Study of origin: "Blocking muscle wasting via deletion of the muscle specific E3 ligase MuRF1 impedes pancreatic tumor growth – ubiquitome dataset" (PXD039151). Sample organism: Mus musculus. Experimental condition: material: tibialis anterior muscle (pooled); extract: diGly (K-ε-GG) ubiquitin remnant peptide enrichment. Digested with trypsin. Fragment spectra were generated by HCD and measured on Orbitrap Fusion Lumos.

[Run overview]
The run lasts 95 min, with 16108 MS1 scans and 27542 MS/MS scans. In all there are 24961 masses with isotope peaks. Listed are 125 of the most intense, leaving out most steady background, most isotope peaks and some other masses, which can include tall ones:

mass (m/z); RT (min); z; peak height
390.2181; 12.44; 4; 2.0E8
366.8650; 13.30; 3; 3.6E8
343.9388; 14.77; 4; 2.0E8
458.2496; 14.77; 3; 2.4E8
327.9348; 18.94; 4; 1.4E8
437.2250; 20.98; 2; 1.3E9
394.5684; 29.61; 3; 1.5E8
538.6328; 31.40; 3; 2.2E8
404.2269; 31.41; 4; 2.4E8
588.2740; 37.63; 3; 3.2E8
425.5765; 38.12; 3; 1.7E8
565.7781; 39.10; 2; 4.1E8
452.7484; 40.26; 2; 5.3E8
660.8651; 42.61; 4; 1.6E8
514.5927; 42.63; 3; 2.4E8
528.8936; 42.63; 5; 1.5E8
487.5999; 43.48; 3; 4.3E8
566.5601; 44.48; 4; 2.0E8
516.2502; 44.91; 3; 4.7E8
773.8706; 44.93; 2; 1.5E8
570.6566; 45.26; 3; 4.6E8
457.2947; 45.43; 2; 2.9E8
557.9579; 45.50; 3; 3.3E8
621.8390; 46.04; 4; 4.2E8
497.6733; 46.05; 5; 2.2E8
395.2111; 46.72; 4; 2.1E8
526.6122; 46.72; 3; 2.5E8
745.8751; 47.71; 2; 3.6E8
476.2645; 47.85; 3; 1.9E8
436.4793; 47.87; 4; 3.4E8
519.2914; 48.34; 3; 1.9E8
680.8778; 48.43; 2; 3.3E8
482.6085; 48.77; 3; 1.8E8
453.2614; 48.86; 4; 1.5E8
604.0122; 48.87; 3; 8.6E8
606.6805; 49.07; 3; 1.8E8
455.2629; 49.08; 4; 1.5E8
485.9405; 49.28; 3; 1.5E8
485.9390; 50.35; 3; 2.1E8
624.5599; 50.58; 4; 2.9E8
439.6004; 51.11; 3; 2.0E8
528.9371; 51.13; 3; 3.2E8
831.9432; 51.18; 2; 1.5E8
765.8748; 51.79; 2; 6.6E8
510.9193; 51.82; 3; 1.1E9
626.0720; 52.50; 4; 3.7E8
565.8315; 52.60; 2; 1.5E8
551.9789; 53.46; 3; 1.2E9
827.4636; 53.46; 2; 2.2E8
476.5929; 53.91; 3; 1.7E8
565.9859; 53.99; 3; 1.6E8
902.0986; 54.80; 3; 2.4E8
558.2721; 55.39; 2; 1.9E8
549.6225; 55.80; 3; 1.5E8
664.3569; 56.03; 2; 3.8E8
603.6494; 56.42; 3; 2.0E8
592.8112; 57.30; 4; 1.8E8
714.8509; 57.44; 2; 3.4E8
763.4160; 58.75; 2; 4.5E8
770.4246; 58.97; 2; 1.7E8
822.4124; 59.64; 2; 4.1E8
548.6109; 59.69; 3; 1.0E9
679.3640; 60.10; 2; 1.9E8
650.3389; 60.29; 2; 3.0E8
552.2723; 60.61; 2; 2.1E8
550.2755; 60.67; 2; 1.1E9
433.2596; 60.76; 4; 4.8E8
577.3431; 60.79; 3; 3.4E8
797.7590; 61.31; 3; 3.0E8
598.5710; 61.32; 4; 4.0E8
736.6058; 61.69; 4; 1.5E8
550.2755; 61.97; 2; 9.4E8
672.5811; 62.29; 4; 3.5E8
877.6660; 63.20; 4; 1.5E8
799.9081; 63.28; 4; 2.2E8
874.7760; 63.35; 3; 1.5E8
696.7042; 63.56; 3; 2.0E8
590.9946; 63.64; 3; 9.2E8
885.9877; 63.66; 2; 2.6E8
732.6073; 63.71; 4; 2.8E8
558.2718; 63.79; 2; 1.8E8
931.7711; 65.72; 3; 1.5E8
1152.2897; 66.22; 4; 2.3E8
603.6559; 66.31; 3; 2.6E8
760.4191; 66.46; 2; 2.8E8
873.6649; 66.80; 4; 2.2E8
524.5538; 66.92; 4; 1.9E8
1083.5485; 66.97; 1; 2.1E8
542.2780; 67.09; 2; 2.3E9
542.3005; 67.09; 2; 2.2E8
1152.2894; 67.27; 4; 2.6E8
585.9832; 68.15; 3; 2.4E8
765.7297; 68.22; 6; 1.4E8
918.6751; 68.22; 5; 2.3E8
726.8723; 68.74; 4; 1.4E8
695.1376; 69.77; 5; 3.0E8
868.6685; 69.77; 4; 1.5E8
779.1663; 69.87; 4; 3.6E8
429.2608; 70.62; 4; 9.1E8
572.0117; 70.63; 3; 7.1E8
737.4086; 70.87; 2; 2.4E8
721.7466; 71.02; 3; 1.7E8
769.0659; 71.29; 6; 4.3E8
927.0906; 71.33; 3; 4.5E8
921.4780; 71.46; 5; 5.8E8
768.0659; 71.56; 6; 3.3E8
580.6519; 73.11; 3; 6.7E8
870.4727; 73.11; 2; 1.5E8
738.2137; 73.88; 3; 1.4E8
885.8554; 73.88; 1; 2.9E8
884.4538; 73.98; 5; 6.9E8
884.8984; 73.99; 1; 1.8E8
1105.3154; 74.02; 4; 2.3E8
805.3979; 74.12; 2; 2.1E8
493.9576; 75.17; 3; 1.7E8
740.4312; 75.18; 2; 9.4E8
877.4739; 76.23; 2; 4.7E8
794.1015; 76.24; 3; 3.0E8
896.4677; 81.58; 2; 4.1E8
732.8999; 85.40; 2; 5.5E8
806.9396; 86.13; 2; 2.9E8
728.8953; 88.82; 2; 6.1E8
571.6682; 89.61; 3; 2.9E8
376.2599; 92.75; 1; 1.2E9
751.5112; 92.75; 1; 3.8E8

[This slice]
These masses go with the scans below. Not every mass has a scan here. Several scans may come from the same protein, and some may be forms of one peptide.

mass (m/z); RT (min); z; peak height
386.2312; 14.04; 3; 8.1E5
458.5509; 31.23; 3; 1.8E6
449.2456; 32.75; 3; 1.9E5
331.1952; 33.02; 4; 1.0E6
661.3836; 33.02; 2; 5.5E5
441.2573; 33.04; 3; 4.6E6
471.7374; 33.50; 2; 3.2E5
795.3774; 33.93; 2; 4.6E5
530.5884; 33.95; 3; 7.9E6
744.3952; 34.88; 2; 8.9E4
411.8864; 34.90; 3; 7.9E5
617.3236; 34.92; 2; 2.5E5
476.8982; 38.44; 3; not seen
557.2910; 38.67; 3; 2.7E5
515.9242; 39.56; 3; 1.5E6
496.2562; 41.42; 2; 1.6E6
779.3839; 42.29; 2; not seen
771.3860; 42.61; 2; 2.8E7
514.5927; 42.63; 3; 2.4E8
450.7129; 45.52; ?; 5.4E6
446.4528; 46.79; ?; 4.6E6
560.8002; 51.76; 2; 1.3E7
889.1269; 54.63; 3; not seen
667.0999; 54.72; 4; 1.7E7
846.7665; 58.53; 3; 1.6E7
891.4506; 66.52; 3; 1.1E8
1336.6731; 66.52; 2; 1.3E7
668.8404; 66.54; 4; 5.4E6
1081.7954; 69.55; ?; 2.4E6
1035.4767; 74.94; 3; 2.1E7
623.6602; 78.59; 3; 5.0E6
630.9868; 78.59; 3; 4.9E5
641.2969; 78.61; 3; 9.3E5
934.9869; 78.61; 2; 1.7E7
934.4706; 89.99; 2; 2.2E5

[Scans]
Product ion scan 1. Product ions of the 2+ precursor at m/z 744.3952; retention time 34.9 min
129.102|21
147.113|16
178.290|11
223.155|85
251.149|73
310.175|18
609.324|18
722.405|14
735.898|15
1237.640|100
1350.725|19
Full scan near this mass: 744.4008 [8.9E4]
First choice: HISGEK(+114.04)LGELYK
Confidence in the match: confident, 99%
From: Beta-enolase (Eno3, P21550)
Fragment ions:
129.10  y1-H2O
147.11  y1
223.16  a2
251.15  b2
310.18  y2
609.32  y5
722.41  y6
1237.64  y10
1350.73  y11

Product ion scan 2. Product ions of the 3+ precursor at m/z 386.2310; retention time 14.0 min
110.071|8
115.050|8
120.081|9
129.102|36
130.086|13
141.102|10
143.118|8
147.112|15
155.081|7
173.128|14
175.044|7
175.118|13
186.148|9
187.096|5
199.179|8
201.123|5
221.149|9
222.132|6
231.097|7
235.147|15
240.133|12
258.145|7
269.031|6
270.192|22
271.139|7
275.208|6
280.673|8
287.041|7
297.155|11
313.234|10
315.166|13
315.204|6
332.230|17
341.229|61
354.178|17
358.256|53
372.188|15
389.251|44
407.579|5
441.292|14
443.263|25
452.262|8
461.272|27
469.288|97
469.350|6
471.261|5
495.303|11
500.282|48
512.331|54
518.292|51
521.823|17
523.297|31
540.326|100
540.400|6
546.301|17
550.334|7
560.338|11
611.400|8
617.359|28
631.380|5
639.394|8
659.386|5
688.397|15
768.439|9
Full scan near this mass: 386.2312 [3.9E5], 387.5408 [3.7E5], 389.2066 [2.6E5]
First choice: RIAQAVEK(+114.04)K
Confidence in the match: confident, 99%
From: Beta-enolase (Eno3, P21550)
Fragment ions:
129.10  y1-H2O
130.09  y1-NH3
147.11  y1
235.15  b4^2+
270.19  b2
271.14  int. AQA
313.23  a3
341.23  b3
354.18  int. EK(+114.04)-H2O
372.19  int. EK(+114.04)
389.25  y2
441.29  a4
452.26  b4-NH3
469.29  b4
500.28  y3-H2O
512.33  a5
518.29  y3
523.30  b5-NH3
540.33  b5
611.40  a6
617.36  y4
639.39  b6
688.40  y5
768.44  b7

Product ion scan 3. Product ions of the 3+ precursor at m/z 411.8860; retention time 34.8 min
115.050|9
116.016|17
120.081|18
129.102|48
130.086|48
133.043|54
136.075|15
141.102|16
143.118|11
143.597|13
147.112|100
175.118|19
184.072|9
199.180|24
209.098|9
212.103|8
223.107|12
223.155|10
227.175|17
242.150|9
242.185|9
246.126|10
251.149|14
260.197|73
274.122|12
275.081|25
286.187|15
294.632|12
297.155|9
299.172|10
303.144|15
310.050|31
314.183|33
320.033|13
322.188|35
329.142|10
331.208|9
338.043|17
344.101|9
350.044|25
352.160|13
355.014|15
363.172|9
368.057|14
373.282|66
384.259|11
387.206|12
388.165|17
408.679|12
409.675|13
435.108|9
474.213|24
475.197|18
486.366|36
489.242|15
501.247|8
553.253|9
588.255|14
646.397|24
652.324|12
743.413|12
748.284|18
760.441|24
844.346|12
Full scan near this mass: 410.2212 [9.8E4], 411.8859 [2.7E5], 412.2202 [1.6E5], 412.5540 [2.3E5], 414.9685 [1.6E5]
First choice: K(+114.04)AC(+57.02)NC(+57.02)LLLK
Confidence in the match: confident, 99%
From: Beta-enolase (Eno3, P21550) (or a close relative)
Fragment ions:
129.10  y1-H2O
130.09  y1-NH3
133.04  imm(C(cam))
147.11  y1
199.18  int. LL-CO
227.18  int. LL
242.19  y2-H2O
246.13  int. C(+57.02)L-CO
260.20  y2
274.12  int. C(+57.02)L
275.08  int. C(+57.02)N
286.19  a2
294.63  b4^2+
297.16  b2-NH3
314.18  b2
373.28  y3
387.21  int. C(+57.02)LL
388.17  int. NC(+57.02)L
435.11  int. C(+57.02)NC(+57.02)
474.21  b3
486.37  y4
501.25  int. NC(+57.02)LL
588.26  b4
646.40  y5
743.41  y6-NH3
748.28  b5
760.44  y6
844.35  b6-NH3

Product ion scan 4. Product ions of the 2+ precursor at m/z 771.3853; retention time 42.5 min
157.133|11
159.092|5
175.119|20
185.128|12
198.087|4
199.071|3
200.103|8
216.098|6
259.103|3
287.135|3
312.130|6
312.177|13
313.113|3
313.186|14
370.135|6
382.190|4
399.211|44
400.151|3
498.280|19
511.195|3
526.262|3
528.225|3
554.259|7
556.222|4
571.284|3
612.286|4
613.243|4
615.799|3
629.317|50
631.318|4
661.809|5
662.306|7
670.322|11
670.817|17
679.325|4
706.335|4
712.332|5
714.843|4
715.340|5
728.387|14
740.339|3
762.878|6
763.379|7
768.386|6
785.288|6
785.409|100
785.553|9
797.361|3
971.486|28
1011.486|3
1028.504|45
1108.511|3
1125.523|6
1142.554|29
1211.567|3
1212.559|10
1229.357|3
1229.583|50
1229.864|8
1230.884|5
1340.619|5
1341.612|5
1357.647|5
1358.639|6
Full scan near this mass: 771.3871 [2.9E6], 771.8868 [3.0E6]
First choice: LAQSNGWGVMVSHR
Confidence in the match: confident, 99%
From: Beta-enolase (Eno3, P21550) (or a close relative)
Fragment ions:
157.13  a2
159.09  imm(W)
175.12  y1
185.13  b2
198.09  int. QS-H2O
200.10  int. AQ
216.10  int. QS
259.10  int. SNG
287.14  int. AQS
312.18  y2
313.19  b3
399.21  y3
498.28  y4
554.26  b6-NH3
571.28  b6
612.29  y5-NH3
629.32  y5
670.32  y12-H2O^2+
670.82  y12-NH3^2+
679.33  y12^2+
706.34  y13-NH3^2+
714.84  y13^2+
715.34  y13^2+ 13C
728.39  y6
740.34  b7-NH3
762.88  precursor-NH3^2+
763.38  precursor-NH3^2+ 13C
768.39  y7-NH3
785.41  y7
797.36  b8-NH3
971.49  y8
1011.49  y9-NH3
1028.50  y9
1125.52  y10-NH3
1142.55  y10
1211.57  y11-H2O
1212.56  y11-NH3
1229.58  y11
1340.62  y12-NH3
1341.61  y12-NH3 13C
1357.65  y12
1358.64  y12 13C

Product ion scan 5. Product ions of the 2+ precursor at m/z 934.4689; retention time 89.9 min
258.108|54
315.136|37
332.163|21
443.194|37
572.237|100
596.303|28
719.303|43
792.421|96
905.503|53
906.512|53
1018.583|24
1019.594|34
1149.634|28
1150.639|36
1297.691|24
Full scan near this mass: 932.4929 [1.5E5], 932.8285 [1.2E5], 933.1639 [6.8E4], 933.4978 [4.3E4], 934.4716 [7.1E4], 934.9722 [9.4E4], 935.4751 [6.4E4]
First choice: LAM(+15.99)Q(-17.03)EFMILPVGASSFK
Confidence in the match: likely, 70%
Close rivals: none of these, unlikely, 30%
From: Beta-enolase (Eno3, P21550), if the peptide is right
Fragment ions:
332.16  b3
443.19  b4
572.24  b5
596.30  y6
719.30  b6
792.42  y8
905.50  y9
906.51  y9 13C
1018.58  y10
1149.63  y11
1150.64  y11 13C

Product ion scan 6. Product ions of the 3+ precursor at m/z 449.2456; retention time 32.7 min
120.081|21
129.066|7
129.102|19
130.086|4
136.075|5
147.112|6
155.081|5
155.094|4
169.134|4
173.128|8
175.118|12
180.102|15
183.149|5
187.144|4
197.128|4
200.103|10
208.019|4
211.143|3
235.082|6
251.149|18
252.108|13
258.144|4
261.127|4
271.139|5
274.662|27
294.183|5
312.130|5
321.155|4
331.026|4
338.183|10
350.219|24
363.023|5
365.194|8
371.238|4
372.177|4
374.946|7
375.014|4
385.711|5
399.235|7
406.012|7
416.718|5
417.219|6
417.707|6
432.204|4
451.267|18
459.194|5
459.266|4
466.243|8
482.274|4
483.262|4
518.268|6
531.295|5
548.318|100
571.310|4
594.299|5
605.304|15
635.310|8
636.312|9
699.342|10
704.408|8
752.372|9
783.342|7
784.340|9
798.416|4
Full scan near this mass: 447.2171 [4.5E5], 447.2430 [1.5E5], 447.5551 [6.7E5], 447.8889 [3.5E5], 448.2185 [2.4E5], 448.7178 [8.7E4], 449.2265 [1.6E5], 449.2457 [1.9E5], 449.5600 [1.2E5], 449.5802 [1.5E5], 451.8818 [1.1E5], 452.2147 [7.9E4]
First choice: AGAAEK(+114.04)GVPLYR
Confidence in the match: confident, 99%
From: Beta-enolase (Eno3, P21550)
Fragment ions:
129.07  b2
136.08  imm(Y)
175.12  y1
200.10  b3
271.14  b4
274.66  y4^2+
321.16  y2-NH3
338.18  y2
399.24  int. K(+114.04)GV
451.27  y3
531.30  y4-NH3
548.32  y4
699.34  b7
704.41  y6
798.42  b8
Apparently also in the isolation window: NHLTQFSSHFK [z=3] - y1 147.11, b2 252.11, y2 294.18, b3 365.19, b4 466.24, y4 518.27, b5 594.30, y5 605.30, y6 752.37

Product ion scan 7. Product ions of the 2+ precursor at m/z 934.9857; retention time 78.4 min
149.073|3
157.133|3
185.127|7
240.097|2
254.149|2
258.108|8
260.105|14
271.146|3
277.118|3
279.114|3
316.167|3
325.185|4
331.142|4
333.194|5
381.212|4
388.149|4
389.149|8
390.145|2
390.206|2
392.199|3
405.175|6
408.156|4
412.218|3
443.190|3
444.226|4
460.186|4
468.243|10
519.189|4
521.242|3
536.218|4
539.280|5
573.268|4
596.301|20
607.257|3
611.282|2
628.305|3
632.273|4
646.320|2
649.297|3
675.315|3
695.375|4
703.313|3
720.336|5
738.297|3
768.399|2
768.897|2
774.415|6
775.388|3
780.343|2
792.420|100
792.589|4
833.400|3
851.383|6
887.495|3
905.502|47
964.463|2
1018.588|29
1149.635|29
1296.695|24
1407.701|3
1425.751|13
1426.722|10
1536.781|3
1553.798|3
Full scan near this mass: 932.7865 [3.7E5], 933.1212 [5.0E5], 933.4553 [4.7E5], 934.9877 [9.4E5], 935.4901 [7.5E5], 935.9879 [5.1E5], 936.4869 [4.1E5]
First choice: LAMQEFMILPVGASSFK
Confidence in the match: confident, 99%
From: Beta-enolase (Eno3, P21550)
Fragment ions:
157.13  a2
185.13  b2
240.10  int. QE-H2O
254.15  int. PVG
258.11  int. QE
260.11  int. MQ
277.12  int. EF
279.11  int. FM
316.17  b3
325.19  int. PVGA
331.14  int. AMQ
381.21  y3
389.15  int. MQE
390.15  int. EFM-H2O
392.20  int. FMI
405.18  int. QEF
408.16  int. EFM
412.22  int. PVGAS
444.23  b4
460.19  int. AMQE
468.24  y4
521.24  int. EFMI
536.22  int. MQEF
539.28  y5
573.27  b5
596.30  y6
695.38  y7
703.31  b6-NH3
720.34  b6
768.40  y14-H2O^2+
768.90  y14-H2O^2+ 13C
774.42  y8-H2O
775.39  y8-NH3
792.42  y8
851.38  b7
887.50  y9-H2O
905.50  y9
964.46  b8
1018.59  y10
1149.64  y11
1296.70  y12
1425.75  y13
1536.78  y14-NH3
1553.80  y14

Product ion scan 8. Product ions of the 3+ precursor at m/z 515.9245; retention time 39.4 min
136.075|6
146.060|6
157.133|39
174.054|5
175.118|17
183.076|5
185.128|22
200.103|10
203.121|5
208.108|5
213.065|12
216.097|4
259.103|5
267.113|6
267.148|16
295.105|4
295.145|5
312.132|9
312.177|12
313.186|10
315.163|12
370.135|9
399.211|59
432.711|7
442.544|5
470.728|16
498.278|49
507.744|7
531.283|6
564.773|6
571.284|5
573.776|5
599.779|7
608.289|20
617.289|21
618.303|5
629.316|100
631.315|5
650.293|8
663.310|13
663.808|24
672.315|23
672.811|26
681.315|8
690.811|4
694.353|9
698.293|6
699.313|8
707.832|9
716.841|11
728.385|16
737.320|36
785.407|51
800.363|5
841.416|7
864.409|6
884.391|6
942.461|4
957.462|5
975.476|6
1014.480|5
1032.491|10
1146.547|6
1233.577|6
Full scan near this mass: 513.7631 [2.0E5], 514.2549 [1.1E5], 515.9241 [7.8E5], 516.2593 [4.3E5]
Compared with scan 4, this peptide measures about 4.00 Da heavier. The peaks in common include that scan's b6, y1, y2, y3, y4, y5, y6 and y7. Shifted by that mass, divided by the ion's charge: scan 4's y8 to 975.48, y9 to 1032.49, y10 to 1146.55, y11 to 1233.58, y12^2+ to 681.32.
First choice: LAQSNGW(+3.99)GVMVSHR
Confidence in the match: probable, 90%
From: Beta-enolase (Eno3, P21550) (or a close relative)
Fragment ions:
157.13  a2
175.12  y1
185.13  b2
200.10  int. AQ
216.10  int. QS
259.10  int. SNG
312.18  y2
313.19  b3
315.16  y5^2+
399.21  y3
498.28  y4
507.74  y9-H2O^2+
564.77  y10-H2O^2+
571.28  b6
573.78  y10^2+
608.29  y11-H2O^2+
617.29  y11^2+
629.32  y5
672.32  y12-H2O^2+
672.81  y12-NH3^2+
681.32  y12^2+
707.83  y13-H2O^2+
716.84  y13^2+
728.39  y6
785.41  y7
800.36  b8-H2O
957.46  y8-H2O
975.48  y8
1014.48  y9-H2O
1032.49  y9
1146.55  y10
1233.58  y11

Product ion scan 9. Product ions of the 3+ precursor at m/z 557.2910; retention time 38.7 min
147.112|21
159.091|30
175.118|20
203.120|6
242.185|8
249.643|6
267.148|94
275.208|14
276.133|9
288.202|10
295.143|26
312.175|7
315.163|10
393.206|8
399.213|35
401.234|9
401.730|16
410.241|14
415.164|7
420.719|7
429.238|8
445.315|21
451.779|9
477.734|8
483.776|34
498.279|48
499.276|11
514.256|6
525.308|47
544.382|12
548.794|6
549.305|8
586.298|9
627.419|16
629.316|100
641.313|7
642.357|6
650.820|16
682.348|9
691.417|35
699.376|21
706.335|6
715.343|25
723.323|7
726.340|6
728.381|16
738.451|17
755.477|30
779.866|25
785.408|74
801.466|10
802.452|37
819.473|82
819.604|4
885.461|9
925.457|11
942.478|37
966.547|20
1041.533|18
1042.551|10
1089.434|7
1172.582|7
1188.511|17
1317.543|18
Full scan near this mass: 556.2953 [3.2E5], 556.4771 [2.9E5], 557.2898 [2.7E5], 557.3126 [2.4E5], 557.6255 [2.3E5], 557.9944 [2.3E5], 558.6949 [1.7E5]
Relative to scan 4, this peptide measures about 128.10 Da heavier. Recurring here: scan 4's y1, y2, y3, y4, y5, y6 and y7. Moved by the same mass: scan 4's b6 to 699.38 (b7 here).
First choice: KLAQSNGWGVMVSHR
Confidence in the match: confident, 99%
From: Beta-enolase (Eno3, P21550) (or a close relative)
Fragment ions:
159.09  imm(W)
175.12  y1
242.19  b2
249.64  y4^2+
312.18  y2
315.16  y5^2+
393.21  y7^2+
399.21  y3
477.73  y8-NH3^2+
498.28  y4
629.32  y5
642.36  b6
682.35  b7-NH3
699.38  b7
706.34  y13-NH3^2+
728.38  y6
785.41  y7
885.46  b8
925.46  b9-NH3
942.48  b9
1041.53  b10
1172.58  b11

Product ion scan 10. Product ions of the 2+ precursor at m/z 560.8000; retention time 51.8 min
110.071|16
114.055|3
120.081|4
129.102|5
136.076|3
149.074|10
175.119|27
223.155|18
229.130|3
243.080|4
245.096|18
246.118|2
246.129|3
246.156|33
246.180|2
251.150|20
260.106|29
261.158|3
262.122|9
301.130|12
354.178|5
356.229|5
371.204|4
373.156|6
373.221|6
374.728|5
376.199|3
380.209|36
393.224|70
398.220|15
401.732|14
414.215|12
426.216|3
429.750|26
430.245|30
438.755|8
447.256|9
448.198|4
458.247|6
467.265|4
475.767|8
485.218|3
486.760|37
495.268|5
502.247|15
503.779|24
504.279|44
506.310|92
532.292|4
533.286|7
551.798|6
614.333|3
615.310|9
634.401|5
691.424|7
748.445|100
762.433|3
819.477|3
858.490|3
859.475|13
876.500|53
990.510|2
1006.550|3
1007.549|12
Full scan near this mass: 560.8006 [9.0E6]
First choice: (+42.01)-AMQK(+114.04)IFAR
Confidence in the match: confident, 99%
From: Beta-enolase (Eno3, P21550)
Fragment ions:
114.06  b1
120.08  imm(F)
175.12  y1
229.13  y2-NH3
245.10  b2
246.16  y2
260.11  int. MQ
261.16  int. IF
356.23  int. K(+114.04)I
371.20  int. QK(+114.04)
373.16  b3
374.73  y5^2+
376.20  y3-NH3
393.22  y3
430.25  y6-NH3^2+
438.76  y6^2+
502.25  int. MQK(+114.04)
504.28  y7^2+
506.31  y4
551.80  precursor-H2O^2+
748.45  y5
859.48  y6-NH3
876.50  y6
990.51  y7-NH3
1007.55  y7

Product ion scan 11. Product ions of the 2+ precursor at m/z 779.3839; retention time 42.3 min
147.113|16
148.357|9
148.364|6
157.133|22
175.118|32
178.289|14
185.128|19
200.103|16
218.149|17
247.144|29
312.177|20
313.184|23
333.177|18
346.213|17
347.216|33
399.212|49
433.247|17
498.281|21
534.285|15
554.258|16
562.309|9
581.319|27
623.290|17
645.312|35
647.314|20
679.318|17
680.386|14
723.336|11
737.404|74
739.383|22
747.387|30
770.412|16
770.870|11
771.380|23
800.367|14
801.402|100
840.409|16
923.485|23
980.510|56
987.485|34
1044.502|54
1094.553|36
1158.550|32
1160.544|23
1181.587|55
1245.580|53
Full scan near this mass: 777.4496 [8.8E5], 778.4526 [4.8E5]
Relative to scan 4, the neutral mass is about 16.00 Da heavier. Shared peaks include that scan's b2, b3, y1, y2, y3 and y4. Moved by the same mass: scan 4's y5 to 645.31, y7 to 801.40, y8 to 987.49, y9 to 1044.50, y10 to 1158.55.
First choice: LAQSNGWGVM(+15.99)VSHR
Confidence in the match: confident, 99%
From: Beta-enolase (Eno3, P21550) (or a close relative)
Fragment ions:
157.13  a2
175.12  y1
185.13  b2
200.10  int. AQ
312.18  y2
313.18  b3
399.21  y3
498.28  y4
554.26  b6-NH3
623.29  y11^2+
645.31  y5
680.39  y6-CH4SO
737.40  y7-CH4SO
747.39  precursor-CH4SO^2+
770.87  precursor-NH3^2+
801.40  y7
923.49  y8-CH4SO
980.51  y9-CH4SO
987.49  y8
1044.50  y9
1094.55  y10-CH4SO
1158.55  y10
1245.58  y11

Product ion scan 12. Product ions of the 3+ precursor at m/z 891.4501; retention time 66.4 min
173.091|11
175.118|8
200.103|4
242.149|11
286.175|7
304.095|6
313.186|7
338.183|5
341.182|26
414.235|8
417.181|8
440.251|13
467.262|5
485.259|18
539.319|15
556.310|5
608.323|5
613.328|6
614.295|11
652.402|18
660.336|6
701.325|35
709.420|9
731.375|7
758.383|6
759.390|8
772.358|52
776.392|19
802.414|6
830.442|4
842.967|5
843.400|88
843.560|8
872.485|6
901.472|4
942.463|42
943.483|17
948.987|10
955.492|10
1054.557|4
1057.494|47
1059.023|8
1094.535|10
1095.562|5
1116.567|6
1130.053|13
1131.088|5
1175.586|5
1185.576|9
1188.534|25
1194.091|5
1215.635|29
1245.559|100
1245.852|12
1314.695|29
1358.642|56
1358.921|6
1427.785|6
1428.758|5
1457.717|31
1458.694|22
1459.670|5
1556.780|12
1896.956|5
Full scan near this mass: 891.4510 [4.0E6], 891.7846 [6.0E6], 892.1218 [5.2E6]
First choice: TAIQAAGYPDKVVIGMDVAASEFYR
Confidence in the match: confident, 99%
From: Beta-enolase (Eno3, P21550)
Fragment ions:
173.09  b2
175.12  y1
200.10  int. QA
242.15  int. IQ
286.18  b3
304.10  int. GMD
313.19  int. AIQ
338.18  y2
341.18  int. PDK
414.24  b4
417.18  int. IGMD
440.25  int. PDKV
467.26  b5-H2O
539.32  int. PDKVV
556.31  b6
608.32  b12^2+
613.33  b7
614.30  y4
652.40  int. PDKVVI
701.33  y5
758.38  b8-H2O
772.36  y6
776.39  b8
843.40  y7
942.46  y8
948.99  y17^2+
1057.49  y9
1059.02  y19^2+
1094.54  b22^2+
1116.57  b11
1130.05  y21^2+
1185.58  y22-NH3^2+
1188.53  y10
1194.09  y22^2+
1215.64  b12
1245.56  y11
1314.70  b13
1358.64  y12
1427.79  b14
1457.72  y13
1556.78  y14
1896.96  y17

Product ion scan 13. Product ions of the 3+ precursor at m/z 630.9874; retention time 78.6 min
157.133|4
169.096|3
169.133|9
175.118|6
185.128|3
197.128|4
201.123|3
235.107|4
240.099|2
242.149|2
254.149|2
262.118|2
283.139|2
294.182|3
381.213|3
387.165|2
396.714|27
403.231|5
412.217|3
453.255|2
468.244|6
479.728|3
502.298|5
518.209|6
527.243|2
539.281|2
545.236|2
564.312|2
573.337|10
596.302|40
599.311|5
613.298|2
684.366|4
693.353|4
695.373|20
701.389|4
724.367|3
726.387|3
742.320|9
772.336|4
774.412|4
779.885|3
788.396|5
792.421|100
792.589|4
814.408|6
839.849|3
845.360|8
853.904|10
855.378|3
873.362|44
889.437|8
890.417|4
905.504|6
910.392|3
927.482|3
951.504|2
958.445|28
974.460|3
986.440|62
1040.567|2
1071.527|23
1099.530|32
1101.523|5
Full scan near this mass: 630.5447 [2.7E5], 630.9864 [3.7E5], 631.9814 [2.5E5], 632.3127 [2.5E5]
Relative to scan 7, the neutral mass is about 21.98 Da heavier. Recurring here: that scan's b2, y3, y4, y5, y6, y7, y8 and y9. Moved by the same mass: that scan's b6 to 742.32, b7 to 873.36, b8 to 986.44.
First choice: LAMQEFMILPVGASSFK with a sodium ion in place of a proton (+21.982 Da) (unlocalised)
Confidence in the match: probable, 90%
From: Beta-enolase (Eno3, P21550)
Fragment ions:
157.13  a2
169.13  int. PV-CO
185.13  b2
197.13  int. PV
235.11  int. SF
254.15  int. PVG
294.18  y2
381.21  y3
396.71  y8^2+
412.22  int. PVGAS
453.26  y9^2+
468.24  y4
539.28  y5
596.30  y6
695.37  y7
724.37  y13^2+
742.32  b6
774.41  y8-H2O
779.89  y14-NH3^2+
788.40  y14^2+
792.42  y8
845.36  a7
853.90  y15^2+
873.36  b7
889.44  y16^2+
905.50  y9
958.45  a8
986.44  b8
1071.53  a9
1099.53  b9

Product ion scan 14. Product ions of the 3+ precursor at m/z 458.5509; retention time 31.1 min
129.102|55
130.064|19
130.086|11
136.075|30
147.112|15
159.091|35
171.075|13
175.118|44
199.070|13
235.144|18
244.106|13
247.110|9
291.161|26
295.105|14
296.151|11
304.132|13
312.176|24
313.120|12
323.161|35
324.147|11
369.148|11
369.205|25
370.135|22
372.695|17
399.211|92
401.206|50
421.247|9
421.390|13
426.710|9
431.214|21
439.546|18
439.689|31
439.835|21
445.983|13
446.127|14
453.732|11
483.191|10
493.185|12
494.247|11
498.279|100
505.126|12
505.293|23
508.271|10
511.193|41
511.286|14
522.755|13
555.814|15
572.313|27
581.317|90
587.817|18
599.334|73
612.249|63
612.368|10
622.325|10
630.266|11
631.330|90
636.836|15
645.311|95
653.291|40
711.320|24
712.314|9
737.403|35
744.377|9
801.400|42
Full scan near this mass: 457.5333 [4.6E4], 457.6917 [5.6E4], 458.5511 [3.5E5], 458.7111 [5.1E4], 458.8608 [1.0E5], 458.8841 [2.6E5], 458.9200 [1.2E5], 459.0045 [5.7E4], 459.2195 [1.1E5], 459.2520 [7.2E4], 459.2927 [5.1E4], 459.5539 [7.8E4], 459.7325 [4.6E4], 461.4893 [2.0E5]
Relative to scan 11, this peptide measures about 184.12 Da lighter. The peaks in common include scan 11's y1, y2, y3, y4, y5 and y7.
First choice: QSNGWGVM(+15.99)VSHR
Confidence in the match: confident, 99%
From: Beta-enolase (Eno3, P21550) (or a close relative)
Fragment ions:
159.09  imm(W)
175.12  y1
199.07  b2-NH3
244.11  int. GW
247.11  int. VM(+15.99)
291.16  y5-CH4SO^2+
304.13  int. GVM(+15.99)
312.18  y2
313.12  b3-NH3
323.16  y5^2+
369.15  b4-H2O
369.21  y7-CH4SO^2+
370.14  b4-NH3
372.70  y6^2+
399.21  y3
401.21  y7^2+
494.25  y8^2+
498.28  y4
522.76  y9^2+
581.32  y5-CH4SO
612.25  b6-H2O
630.27  b6
645.31  y5
711.32  b7-H2O
712.31  b7-NH3
737.40  y7-CH4SO
744.38  y6
801.40  y7

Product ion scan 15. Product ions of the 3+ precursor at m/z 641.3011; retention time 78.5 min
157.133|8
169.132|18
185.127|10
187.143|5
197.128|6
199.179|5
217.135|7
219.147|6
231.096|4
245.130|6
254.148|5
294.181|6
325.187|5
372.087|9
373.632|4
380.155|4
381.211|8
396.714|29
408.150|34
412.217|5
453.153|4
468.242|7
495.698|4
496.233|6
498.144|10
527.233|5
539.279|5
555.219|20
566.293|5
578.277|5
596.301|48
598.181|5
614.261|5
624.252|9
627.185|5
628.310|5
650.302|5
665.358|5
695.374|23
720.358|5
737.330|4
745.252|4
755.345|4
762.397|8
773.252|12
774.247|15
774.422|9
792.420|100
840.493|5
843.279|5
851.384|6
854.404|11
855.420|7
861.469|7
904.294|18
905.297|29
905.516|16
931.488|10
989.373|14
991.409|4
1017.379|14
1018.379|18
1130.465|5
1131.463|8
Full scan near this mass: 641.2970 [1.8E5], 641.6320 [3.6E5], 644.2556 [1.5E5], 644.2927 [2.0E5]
Compared with scan 7, the neutral mass is about 52.92 Da heavier. Shared peaks include that scan's b2, y3, y4, y5, y6, y7, y8 and y9. Moved by the same mass: scan 7's b6 to 773.25, b7 to 904.29, b8 to 1017.38.
First choice: LAMQEFMILPVGASSFK with an iron(III) ion in place of three protons (+52.911 Da); the site is not settled
Confidence in the match: probable, 90%
From: Beta-enolase (Eno3, P21550)
Fragment ions:
157.13  a2
169.13  int. PV-CO
185.13  b2
197.13  int. PV
217.14  int. MI-CO
245.13  int. MI
254.15  int. PVG
294.18  y2
325.19  int. PVGA
381.21  y3
396.71  y8^2+
412.22  int. PVGAS
468.24  y4
539.28  y5
596.30  y6
695.37  y7
745.25  a6
773.25  b6
774.42  y8-H2O
792.42  y8
904.29  b7
905.52  y9
989.37  a8
1017.38  b8
1130.47  b9

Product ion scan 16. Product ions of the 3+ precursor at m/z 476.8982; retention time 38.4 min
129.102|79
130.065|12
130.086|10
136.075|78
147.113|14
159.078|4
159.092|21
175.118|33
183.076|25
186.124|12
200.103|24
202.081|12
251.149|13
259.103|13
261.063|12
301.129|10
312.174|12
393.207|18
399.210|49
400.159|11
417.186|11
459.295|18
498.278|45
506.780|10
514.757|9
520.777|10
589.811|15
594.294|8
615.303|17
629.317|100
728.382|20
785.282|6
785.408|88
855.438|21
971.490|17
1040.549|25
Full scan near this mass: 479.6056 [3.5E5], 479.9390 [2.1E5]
Against scan 4, the neutral mass is about 113.08 Da lighter. Recurring here: that scan's y1, y2, y3, y4, y5, y6, y7 and y8. Shifted by that mass: scan 4's b3 to 200.10 (b2 here).
First choice: AQSNGWGVMVSHR
Confidence in the match: confident, 99%
From: Beta-enolase (Eno3, P21550) (or a close relative)
Fragment ions:
159.09  imm(W)
175.12  y1
183.08  b2-NH3
200.10  b2
202.08  int. SN
259.10  int. SNG
301.13  int. GWG
312.17  y2
393.21  y7^2+
399.21  y3
498.28  y4
514.76  y9^2+
629.32  y5
728.38  y6
785.41  y7
971.49  y8

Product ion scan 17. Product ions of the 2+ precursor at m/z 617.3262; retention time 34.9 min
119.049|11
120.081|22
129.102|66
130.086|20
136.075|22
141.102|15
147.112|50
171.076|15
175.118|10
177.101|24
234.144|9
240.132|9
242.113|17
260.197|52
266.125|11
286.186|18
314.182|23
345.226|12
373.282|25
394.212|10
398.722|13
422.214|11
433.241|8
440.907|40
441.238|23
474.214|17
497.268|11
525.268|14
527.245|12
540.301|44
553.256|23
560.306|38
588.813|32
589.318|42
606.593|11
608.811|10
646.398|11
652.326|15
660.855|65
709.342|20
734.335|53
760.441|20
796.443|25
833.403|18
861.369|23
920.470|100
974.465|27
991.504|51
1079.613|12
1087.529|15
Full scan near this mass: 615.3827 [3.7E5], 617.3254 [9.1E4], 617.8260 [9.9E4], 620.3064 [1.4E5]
Same neutral mass as scan 3, in a different charge state and at about the same time. Shared peaks include scan 3's b2, b3, y1, y2, y3, y5 and y6.
First choice: K(+114.04)AC(+57.02)NC(+57.02)LLLK
Confidence in the match: confident, 99%
From: Beta-enolase (Eno3, P21550) (or a close relative)
Fragment ions:
129.10  y1-H2O
130.09  y1-NH3
147.11  y1
260.20  y2
286.19  a2
314.18  b2
373.28  y3
474.21  b3
608.81  precursor-NH3^2+
646.40  y5
760.44  y6
861.37  b6
920.47  y7
974.47  b7
991.50  y8
1087.53  b8

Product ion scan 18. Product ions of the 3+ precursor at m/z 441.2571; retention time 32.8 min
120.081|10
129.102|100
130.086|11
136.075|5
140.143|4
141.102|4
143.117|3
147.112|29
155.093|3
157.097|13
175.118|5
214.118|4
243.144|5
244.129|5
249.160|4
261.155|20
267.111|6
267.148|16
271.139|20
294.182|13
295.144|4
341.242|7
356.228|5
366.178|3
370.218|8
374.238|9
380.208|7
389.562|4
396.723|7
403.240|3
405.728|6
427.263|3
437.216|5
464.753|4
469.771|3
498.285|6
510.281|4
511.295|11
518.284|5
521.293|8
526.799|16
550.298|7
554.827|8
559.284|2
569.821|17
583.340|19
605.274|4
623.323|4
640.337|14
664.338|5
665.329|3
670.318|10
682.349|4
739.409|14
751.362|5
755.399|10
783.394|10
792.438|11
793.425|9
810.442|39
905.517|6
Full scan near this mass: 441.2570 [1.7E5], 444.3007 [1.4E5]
First choice: GVLK(+114.04)AVEHINK
Confidence in the match: confident, 99%
From: Beta-enolase (Eno3, P21550)
Fragment ions:
129.10  a2
130.09  y1-NH3
147.11  y1
157.10  b2
243.14  y2-H2O
244.13  y2-NH3
261.16  y2
356.23  y3-H2O
366.18  int. VEH
374.24  y3
396.72  y7-H2O^2+
405.73  y7^2+
427.26  int. LK(+114.04)A
437.22  int. AVEH
511.30  y4
518.28  y8-NH3^2+
526.80  y8^2+
583.34  y9^2+
623.32  y5-NH3
640.34  y5
739.41  y6
792.44  y7-H2O
793.43  y7-NH3
810.44  y7

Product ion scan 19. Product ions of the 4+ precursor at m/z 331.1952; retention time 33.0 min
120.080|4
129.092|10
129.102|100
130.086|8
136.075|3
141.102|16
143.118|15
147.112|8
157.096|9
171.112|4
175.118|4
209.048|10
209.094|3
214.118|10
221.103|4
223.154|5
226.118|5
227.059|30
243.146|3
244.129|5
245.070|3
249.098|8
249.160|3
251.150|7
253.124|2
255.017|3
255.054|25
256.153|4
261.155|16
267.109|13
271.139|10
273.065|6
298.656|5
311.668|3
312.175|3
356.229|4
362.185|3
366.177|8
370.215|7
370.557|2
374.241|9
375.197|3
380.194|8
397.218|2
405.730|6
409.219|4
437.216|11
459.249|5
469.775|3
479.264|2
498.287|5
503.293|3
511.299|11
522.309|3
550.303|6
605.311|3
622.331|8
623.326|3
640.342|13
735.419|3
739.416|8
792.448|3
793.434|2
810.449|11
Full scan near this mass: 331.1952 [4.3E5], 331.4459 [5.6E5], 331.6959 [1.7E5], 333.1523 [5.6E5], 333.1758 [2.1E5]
Same neutral mass as scan 18, in a different charge state and at about the same time. The peaks in common include scan 18's y1, y2, y3, y4, y5, y6, y7 and y7^2+.
First choice: GVLK(+114.04)AVEHINK
Confidence in the match: confident, 99%
From: Beta-enolase (Eno3, P21550)
Fragment ions:
129.10  a2
130.09  y1-NH3
143.12  int. AV-CO
147.11  y1
157.10  b2
171.11  int. AV
214.12  y5^3+
223.15  int. HI-CO
243.15  y2-H2O
244.13  y2-NH3
249.10  int. EH-H2O
251.15  int. HI
256.15  y4^2+
261.16  y2
267.11  int. EH
311.67  y5-H2O^2+
356.23  y3-H2O
362.19  int. EHI-H2O
366.18  int. VEH
370.22  y6^2+
374.24  y3
380.19  int. EHI
397.22  y7-NH3^2+
405.73  y7^2+
437.22  int. AVEH
479.26  int. VEHI
511.30  y4
522.31  b9-H2O^2+
622.33  y5-H2O
623.33  y5-NH3
640.34  y5
739.42  y6
792.45  y7-H2O
793.43  y7-NH3
810.45  y7

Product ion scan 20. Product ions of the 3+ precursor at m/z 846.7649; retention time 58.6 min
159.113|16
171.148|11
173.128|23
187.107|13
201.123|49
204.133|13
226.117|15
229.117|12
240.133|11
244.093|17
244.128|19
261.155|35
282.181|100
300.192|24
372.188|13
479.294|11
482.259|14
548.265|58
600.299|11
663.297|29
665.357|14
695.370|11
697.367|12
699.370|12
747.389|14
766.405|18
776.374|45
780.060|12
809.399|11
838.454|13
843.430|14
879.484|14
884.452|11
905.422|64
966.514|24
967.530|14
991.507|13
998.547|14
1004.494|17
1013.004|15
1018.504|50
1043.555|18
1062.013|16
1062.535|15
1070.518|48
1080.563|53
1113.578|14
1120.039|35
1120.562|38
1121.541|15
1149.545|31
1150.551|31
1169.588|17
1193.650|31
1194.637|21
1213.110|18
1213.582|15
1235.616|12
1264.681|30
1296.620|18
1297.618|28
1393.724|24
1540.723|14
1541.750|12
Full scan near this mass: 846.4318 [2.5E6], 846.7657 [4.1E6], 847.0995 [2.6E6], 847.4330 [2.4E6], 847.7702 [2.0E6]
First choice: unknown

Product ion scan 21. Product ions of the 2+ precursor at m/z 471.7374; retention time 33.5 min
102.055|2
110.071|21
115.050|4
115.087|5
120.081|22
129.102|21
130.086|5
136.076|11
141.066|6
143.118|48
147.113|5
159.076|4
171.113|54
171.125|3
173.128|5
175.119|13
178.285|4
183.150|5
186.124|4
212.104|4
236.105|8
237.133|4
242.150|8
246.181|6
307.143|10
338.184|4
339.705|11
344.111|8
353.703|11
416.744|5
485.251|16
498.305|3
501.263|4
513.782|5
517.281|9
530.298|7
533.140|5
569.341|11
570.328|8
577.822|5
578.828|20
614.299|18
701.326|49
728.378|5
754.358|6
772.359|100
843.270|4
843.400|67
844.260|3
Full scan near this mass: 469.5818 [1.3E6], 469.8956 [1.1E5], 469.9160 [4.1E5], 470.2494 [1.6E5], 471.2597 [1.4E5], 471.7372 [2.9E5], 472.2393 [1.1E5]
Against scan 12, the neutral mass is about 1729.87 Da lighter. The peaks in common include scan 12's y1, y2, y4, y5, y6 and y7.
First choice: VAASEFYR
Confidence in the match: confident, 99%
From: Beta-enolase (Eno3, P21550) (or a close relative)
Fragment ions:
102.06  imm(E)
120.08  imm(F)
136.08  imm(Y)
141.07  int. AS-H2O
143.12  a2
159.08  int. AS
171.11  b2
175.12  y1
242.15  b3
338.18  y2
485.25  y3
614.30  y4
701.33  y5
754.36  y6-H2O
772.36  y6
843.40  y7

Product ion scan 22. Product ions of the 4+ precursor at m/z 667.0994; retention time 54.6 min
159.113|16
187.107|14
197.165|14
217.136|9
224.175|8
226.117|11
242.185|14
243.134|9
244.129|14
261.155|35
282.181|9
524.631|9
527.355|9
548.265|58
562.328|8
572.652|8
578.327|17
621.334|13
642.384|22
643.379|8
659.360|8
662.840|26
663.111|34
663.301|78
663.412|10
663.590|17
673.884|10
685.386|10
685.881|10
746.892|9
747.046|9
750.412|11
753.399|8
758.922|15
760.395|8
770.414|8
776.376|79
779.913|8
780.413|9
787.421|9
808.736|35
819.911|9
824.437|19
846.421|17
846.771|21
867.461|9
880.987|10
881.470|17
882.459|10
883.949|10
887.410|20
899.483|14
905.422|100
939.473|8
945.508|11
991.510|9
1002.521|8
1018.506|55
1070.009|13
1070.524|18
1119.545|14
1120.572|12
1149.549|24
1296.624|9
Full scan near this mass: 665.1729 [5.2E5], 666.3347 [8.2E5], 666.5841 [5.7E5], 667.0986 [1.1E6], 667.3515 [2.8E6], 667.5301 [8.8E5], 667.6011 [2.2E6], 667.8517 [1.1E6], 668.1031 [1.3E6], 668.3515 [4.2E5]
First choice: KLSVVDQEKVDKFMIELDGTENK
Confidence in the match: confident, 99%
From: Beta-enolase (Eno3, P21550)
Fragment ions:
159.11  int. SV-CO
187.11  int. SV
224.18  b2-H2O
242.19  b2
243.13  int. IE
244.13  y2-NH3
261.16  y2
527.36  b5
548.27  y5
621.33  b11^2+
642.38  b6
662.84  precursor-NH3^4+
663.30  y6
685.39  b12^2+
750.41  b13-NH3^2+
758.92  b13^2+
776.38  y7
808.74  y21^3+
819.91  y14^2+
824.44  b14^2+
846.42  y22^3+
880.99  b15^2+
881.47  b8-H2O
882.46  b8-NH3
883.95  y15^2+
887.41  y8-H2O
899.48  b8
905.42  y8
939.47  y16-H2O^2+
945.51  b16^2+
1018.51  y9
1070.01  y18^2+
1119.55  y19^2+
1149.55  y10
1296.62  y11

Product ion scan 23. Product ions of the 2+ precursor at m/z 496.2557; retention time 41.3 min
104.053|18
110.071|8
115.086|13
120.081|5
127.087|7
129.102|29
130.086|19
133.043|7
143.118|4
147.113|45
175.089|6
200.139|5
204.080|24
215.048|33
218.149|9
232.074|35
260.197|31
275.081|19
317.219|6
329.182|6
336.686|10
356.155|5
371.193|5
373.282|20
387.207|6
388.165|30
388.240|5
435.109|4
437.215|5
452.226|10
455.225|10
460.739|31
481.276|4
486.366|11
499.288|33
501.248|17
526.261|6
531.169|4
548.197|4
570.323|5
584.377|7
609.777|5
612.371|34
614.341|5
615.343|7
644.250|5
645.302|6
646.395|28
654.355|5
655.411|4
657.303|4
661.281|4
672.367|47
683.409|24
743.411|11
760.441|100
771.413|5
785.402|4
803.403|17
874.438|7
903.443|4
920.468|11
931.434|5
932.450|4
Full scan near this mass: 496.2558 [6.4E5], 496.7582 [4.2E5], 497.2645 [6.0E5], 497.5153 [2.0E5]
Compared with scan 3, the neutral mass is about 242.14 Da lighter. The peaks in common include that scan's y1, y2, y3, y4, y5 and y6. Moved by the same mass: scan 3's b3 to 232.07 (b2 here).
First choice: AC(+57.02)NC(+57.02)LLLK
Confidence in the match: confident, 99%
From: Beta-enolase (Eno3, P21550) (or a close relative)
Fragment ions:
129.10  y1-H2O
130.09  y1-NH3
133.04  imm(C(cam))
147.11  y1
204.08  a2
232.07  b2
260.20  y2
275.08  int. C(+57.02)N
373.28  y3
387.21  int. C(+57.02)LL
388.17  int. NC(+57.02)L
435.11  int. C(+57.02)NC(+57.02)
452.23  y7-NH3^2+
460.74  y7^2+
486.37  y4
501.25  int. NC(+57.02)LL
548.20  int. C(+57.02)NC(+57.02)L
646.40  y5
743.41  y6-NH3
760.44  y6
903.44  y7-NH3
920.47  y7

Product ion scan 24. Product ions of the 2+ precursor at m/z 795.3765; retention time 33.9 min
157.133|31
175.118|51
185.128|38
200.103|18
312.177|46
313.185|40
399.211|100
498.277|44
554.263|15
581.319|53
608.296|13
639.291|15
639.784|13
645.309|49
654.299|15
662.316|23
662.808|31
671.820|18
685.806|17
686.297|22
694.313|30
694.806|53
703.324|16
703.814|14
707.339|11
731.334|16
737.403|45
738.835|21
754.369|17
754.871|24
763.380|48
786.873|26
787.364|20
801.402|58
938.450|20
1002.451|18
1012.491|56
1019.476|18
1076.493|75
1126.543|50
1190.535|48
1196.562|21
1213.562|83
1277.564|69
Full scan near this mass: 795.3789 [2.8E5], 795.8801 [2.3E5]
Relative to scan 11, this peptide measures about 31.99 Da heavier. Shared peaks include scan 11's b2, b3, y1, y2, y3, y4, y5 and y7. Moved by the same mass, divided by the ion's charge: scan 11's y8 to 1019.48, y9 to 1076.49, y10 to 1190.54, y11 to 1277.56, y11^2+ to 639.29.
First choice: LAQSNGW(+31.99)GVM(+15.99)VSHR
Confidence in the match: probable, 90%
From: Beta-enolase (Eno3, P21550) (or a close relative)
Fragment ions:
157.13  a2
175.12  y1
185.13  b2
200.10  int. AQ
312.18  y2
313.19  b3
399.21  y3
498.28  y4
639.29  y11^2+
645.31  y5
694.31  y12-H2O^2+
694.81  y12-NH3^2+
737.40  y7-CH4SO
738.84  y13^2+
763.38  precursor-CH4SO^2+
801.40  y7
1002.45  y8-NH3
1012.49  y9-CH4SO
1019.48  y8
1076.49  y9
1126.54  y10-CH4SO
1190.54  y10
1213.56  y11-CH4SO
1277.56  y11

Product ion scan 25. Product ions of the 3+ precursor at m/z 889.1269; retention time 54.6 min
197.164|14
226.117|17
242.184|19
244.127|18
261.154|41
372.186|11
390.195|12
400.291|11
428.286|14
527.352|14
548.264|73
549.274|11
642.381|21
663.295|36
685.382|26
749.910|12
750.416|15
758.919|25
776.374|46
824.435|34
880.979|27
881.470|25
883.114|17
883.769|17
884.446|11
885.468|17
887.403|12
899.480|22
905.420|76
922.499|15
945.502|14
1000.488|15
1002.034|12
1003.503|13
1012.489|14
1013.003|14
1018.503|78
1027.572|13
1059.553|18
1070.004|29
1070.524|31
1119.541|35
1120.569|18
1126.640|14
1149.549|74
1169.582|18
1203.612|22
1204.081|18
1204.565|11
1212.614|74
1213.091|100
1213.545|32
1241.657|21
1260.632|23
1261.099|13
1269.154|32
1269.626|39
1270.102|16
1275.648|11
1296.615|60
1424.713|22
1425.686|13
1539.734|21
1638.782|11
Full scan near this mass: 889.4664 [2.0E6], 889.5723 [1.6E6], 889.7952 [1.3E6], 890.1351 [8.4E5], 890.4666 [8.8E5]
Same neutral mass as scan 22, in a different charge state and at about the same time. Shared peaks include that scan's y6, y7, y8, y9, y10, y11, y18^2+ and y19^2+.
First choice: KLSVVDQEKVDKFMIELDGTENK
Confidence in the match: confident, 99%
From: Beta-enolase (Eno3, P21550)
Fragment ions:
242.18  b2
244.13  y2-NH3
261.15  y2
372.19  y3-H2O
390.20  y3
400.29  a4
428.29  b4
527.35  b5
548.26  y5
642.38  b6
663.30  y6
685.38  b12^2+
749.91  b13-H2O^2+
750.42  b13-NH3^2+
758.92  b13^2+
776.37  y7
824.44  b14^2+
880.98  b15^2+
881.47  b8-H2O
883.11  precursor-H2O^3+
887.40  y8-H2O
899.48  b8
905.42  y8
945.50  b16^2+
1000.49  y9-H2O
1002.03  b17^2+
1003.50  y17-H2O^2+
1012.49  y17^2+
1018.50  y9
1027.57  b9
1059.55  b18^2+
1070.00  y18^2+
1119.54  y19^2+
1126.64  b10
1149.55  y10
1203.61  y21-H2O^2+
1204.08  y21-NH3^2+
1212.61  y21^2+
1241.66  b11
1260.63  y22-NH3^2+
1269.15  y22^2+
1296.62  y11
1424.71  y12
1539.73  y13
1638.78  y14

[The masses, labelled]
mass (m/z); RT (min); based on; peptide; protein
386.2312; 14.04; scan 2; RIAQAVEK(+114.04)K; Eno3
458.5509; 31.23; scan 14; QSNGWGVM(+15.99)VSHR; Eno3 (or a close relative)
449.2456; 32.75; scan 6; AGAAEK(+114.04)GVPLYR; Eno3
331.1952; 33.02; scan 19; GVLK(+114.04)AVEHINK; Eno3
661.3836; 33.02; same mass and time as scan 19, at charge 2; GVLK(+114.04)AVEHINK; Eno3
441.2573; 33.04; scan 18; GVLK(+114.04)AVEHINK; Eno3
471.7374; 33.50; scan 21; VAASEFYR; Eno3 (or a close relative)
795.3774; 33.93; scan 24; LAQSNGW(+31.99)GVM(+15.99)VSHR; Eno3 (or a close relative)
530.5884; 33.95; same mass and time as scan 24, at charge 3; LAQSNGW(+31.99)GVM(+15.99)VSHR; Eno3 (or a close relative)
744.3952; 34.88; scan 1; HISGEK(+114.04)LGELYK; Eno3
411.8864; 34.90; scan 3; K(+114.04)AC(+57.02)NC(+57.02)LLLK; Eno3 (or a close relative)
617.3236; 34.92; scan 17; K(+114.04)AC(+57.02)NC(+57.02)LLLK; Eno3 (or a close relative)
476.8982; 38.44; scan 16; AQSNGWGVMVSHR; Eno3 (or a close relative)
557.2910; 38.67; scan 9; KLAQSNGWGVMVSHR; Eno3 (or a close relative)
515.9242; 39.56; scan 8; LAQSNGW(+3.99)GVMVSHR; Eno3 (or a close relative)
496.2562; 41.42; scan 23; AC(+57.02)NC(+57.02)LLLK; Eno3 (or a close relative)
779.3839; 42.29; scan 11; LAQSNGWGVM(+15.99)VSHR; Eno3 (or a close relative)
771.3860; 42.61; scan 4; LAQSNGWGVMVSHR; Eno3 (or a close relative)
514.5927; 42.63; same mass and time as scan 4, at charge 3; LAQSNGWGVMVSHR; Eno3 (or a close relative)
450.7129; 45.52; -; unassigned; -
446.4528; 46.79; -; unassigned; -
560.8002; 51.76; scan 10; (+42.01)-AMQK(+114.04)IFAR; Eno3
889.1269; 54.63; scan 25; KLSVVDQEKVDKFMIELDGTENK; Eno3
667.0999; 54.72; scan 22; KLSVVDQEKVDKFMIELDGTENK; Eno3
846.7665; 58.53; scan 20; unassigned; -
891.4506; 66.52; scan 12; TAIQAAGYPDKVVIGMDVAASEFYR; Eno3
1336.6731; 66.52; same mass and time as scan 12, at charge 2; TAIQAAGYPDKVVIGMDVAASEFYR; Eno3
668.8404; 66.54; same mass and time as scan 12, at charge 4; TAIQAAGYPDKVVIGMDVAASEFYR; Eno3
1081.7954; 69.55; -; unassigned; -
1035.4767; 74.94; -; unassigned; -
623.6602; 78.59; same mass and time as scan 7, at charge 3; LAMQEFMILPVGASSFK; Eno3
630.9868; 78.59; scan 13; LAMQEFMILPVGASSFK and a sodium ion in place of a proton (+21.982 Da), position not fixed by the fragments; Eno3
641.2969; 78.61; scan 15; LAMQEFMILPVGASSFK with an iron(III) ion in place of three protons (+52.911 Da) (unlocalised); Eno3
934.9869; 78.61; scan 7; LAMQEFMILPVGASSFK; Eno3
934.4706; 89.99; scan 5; LAM(+15.99)Q(-17.03)EFMILPVGASSFK (uncertain); Eno3, if the peptide is right

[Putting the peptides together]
- Scans 1, 2, 3, 4, 6, 7, 8, 9, 10, 11, 12, 13, 14, 15, 16, 17, 18, 19, 21, 22, 23, 24 and 25: 15 peptides of Beta-enolase (Eno3, P21550). These scans cover residues 2-9, 61-71, 81-103, 121-132, 163-179, 229-253, 270-281, 327-343 and 358-372 of its 434 residues. 7 of the peptides could also come from a close relative. Scan 5 may belong here too.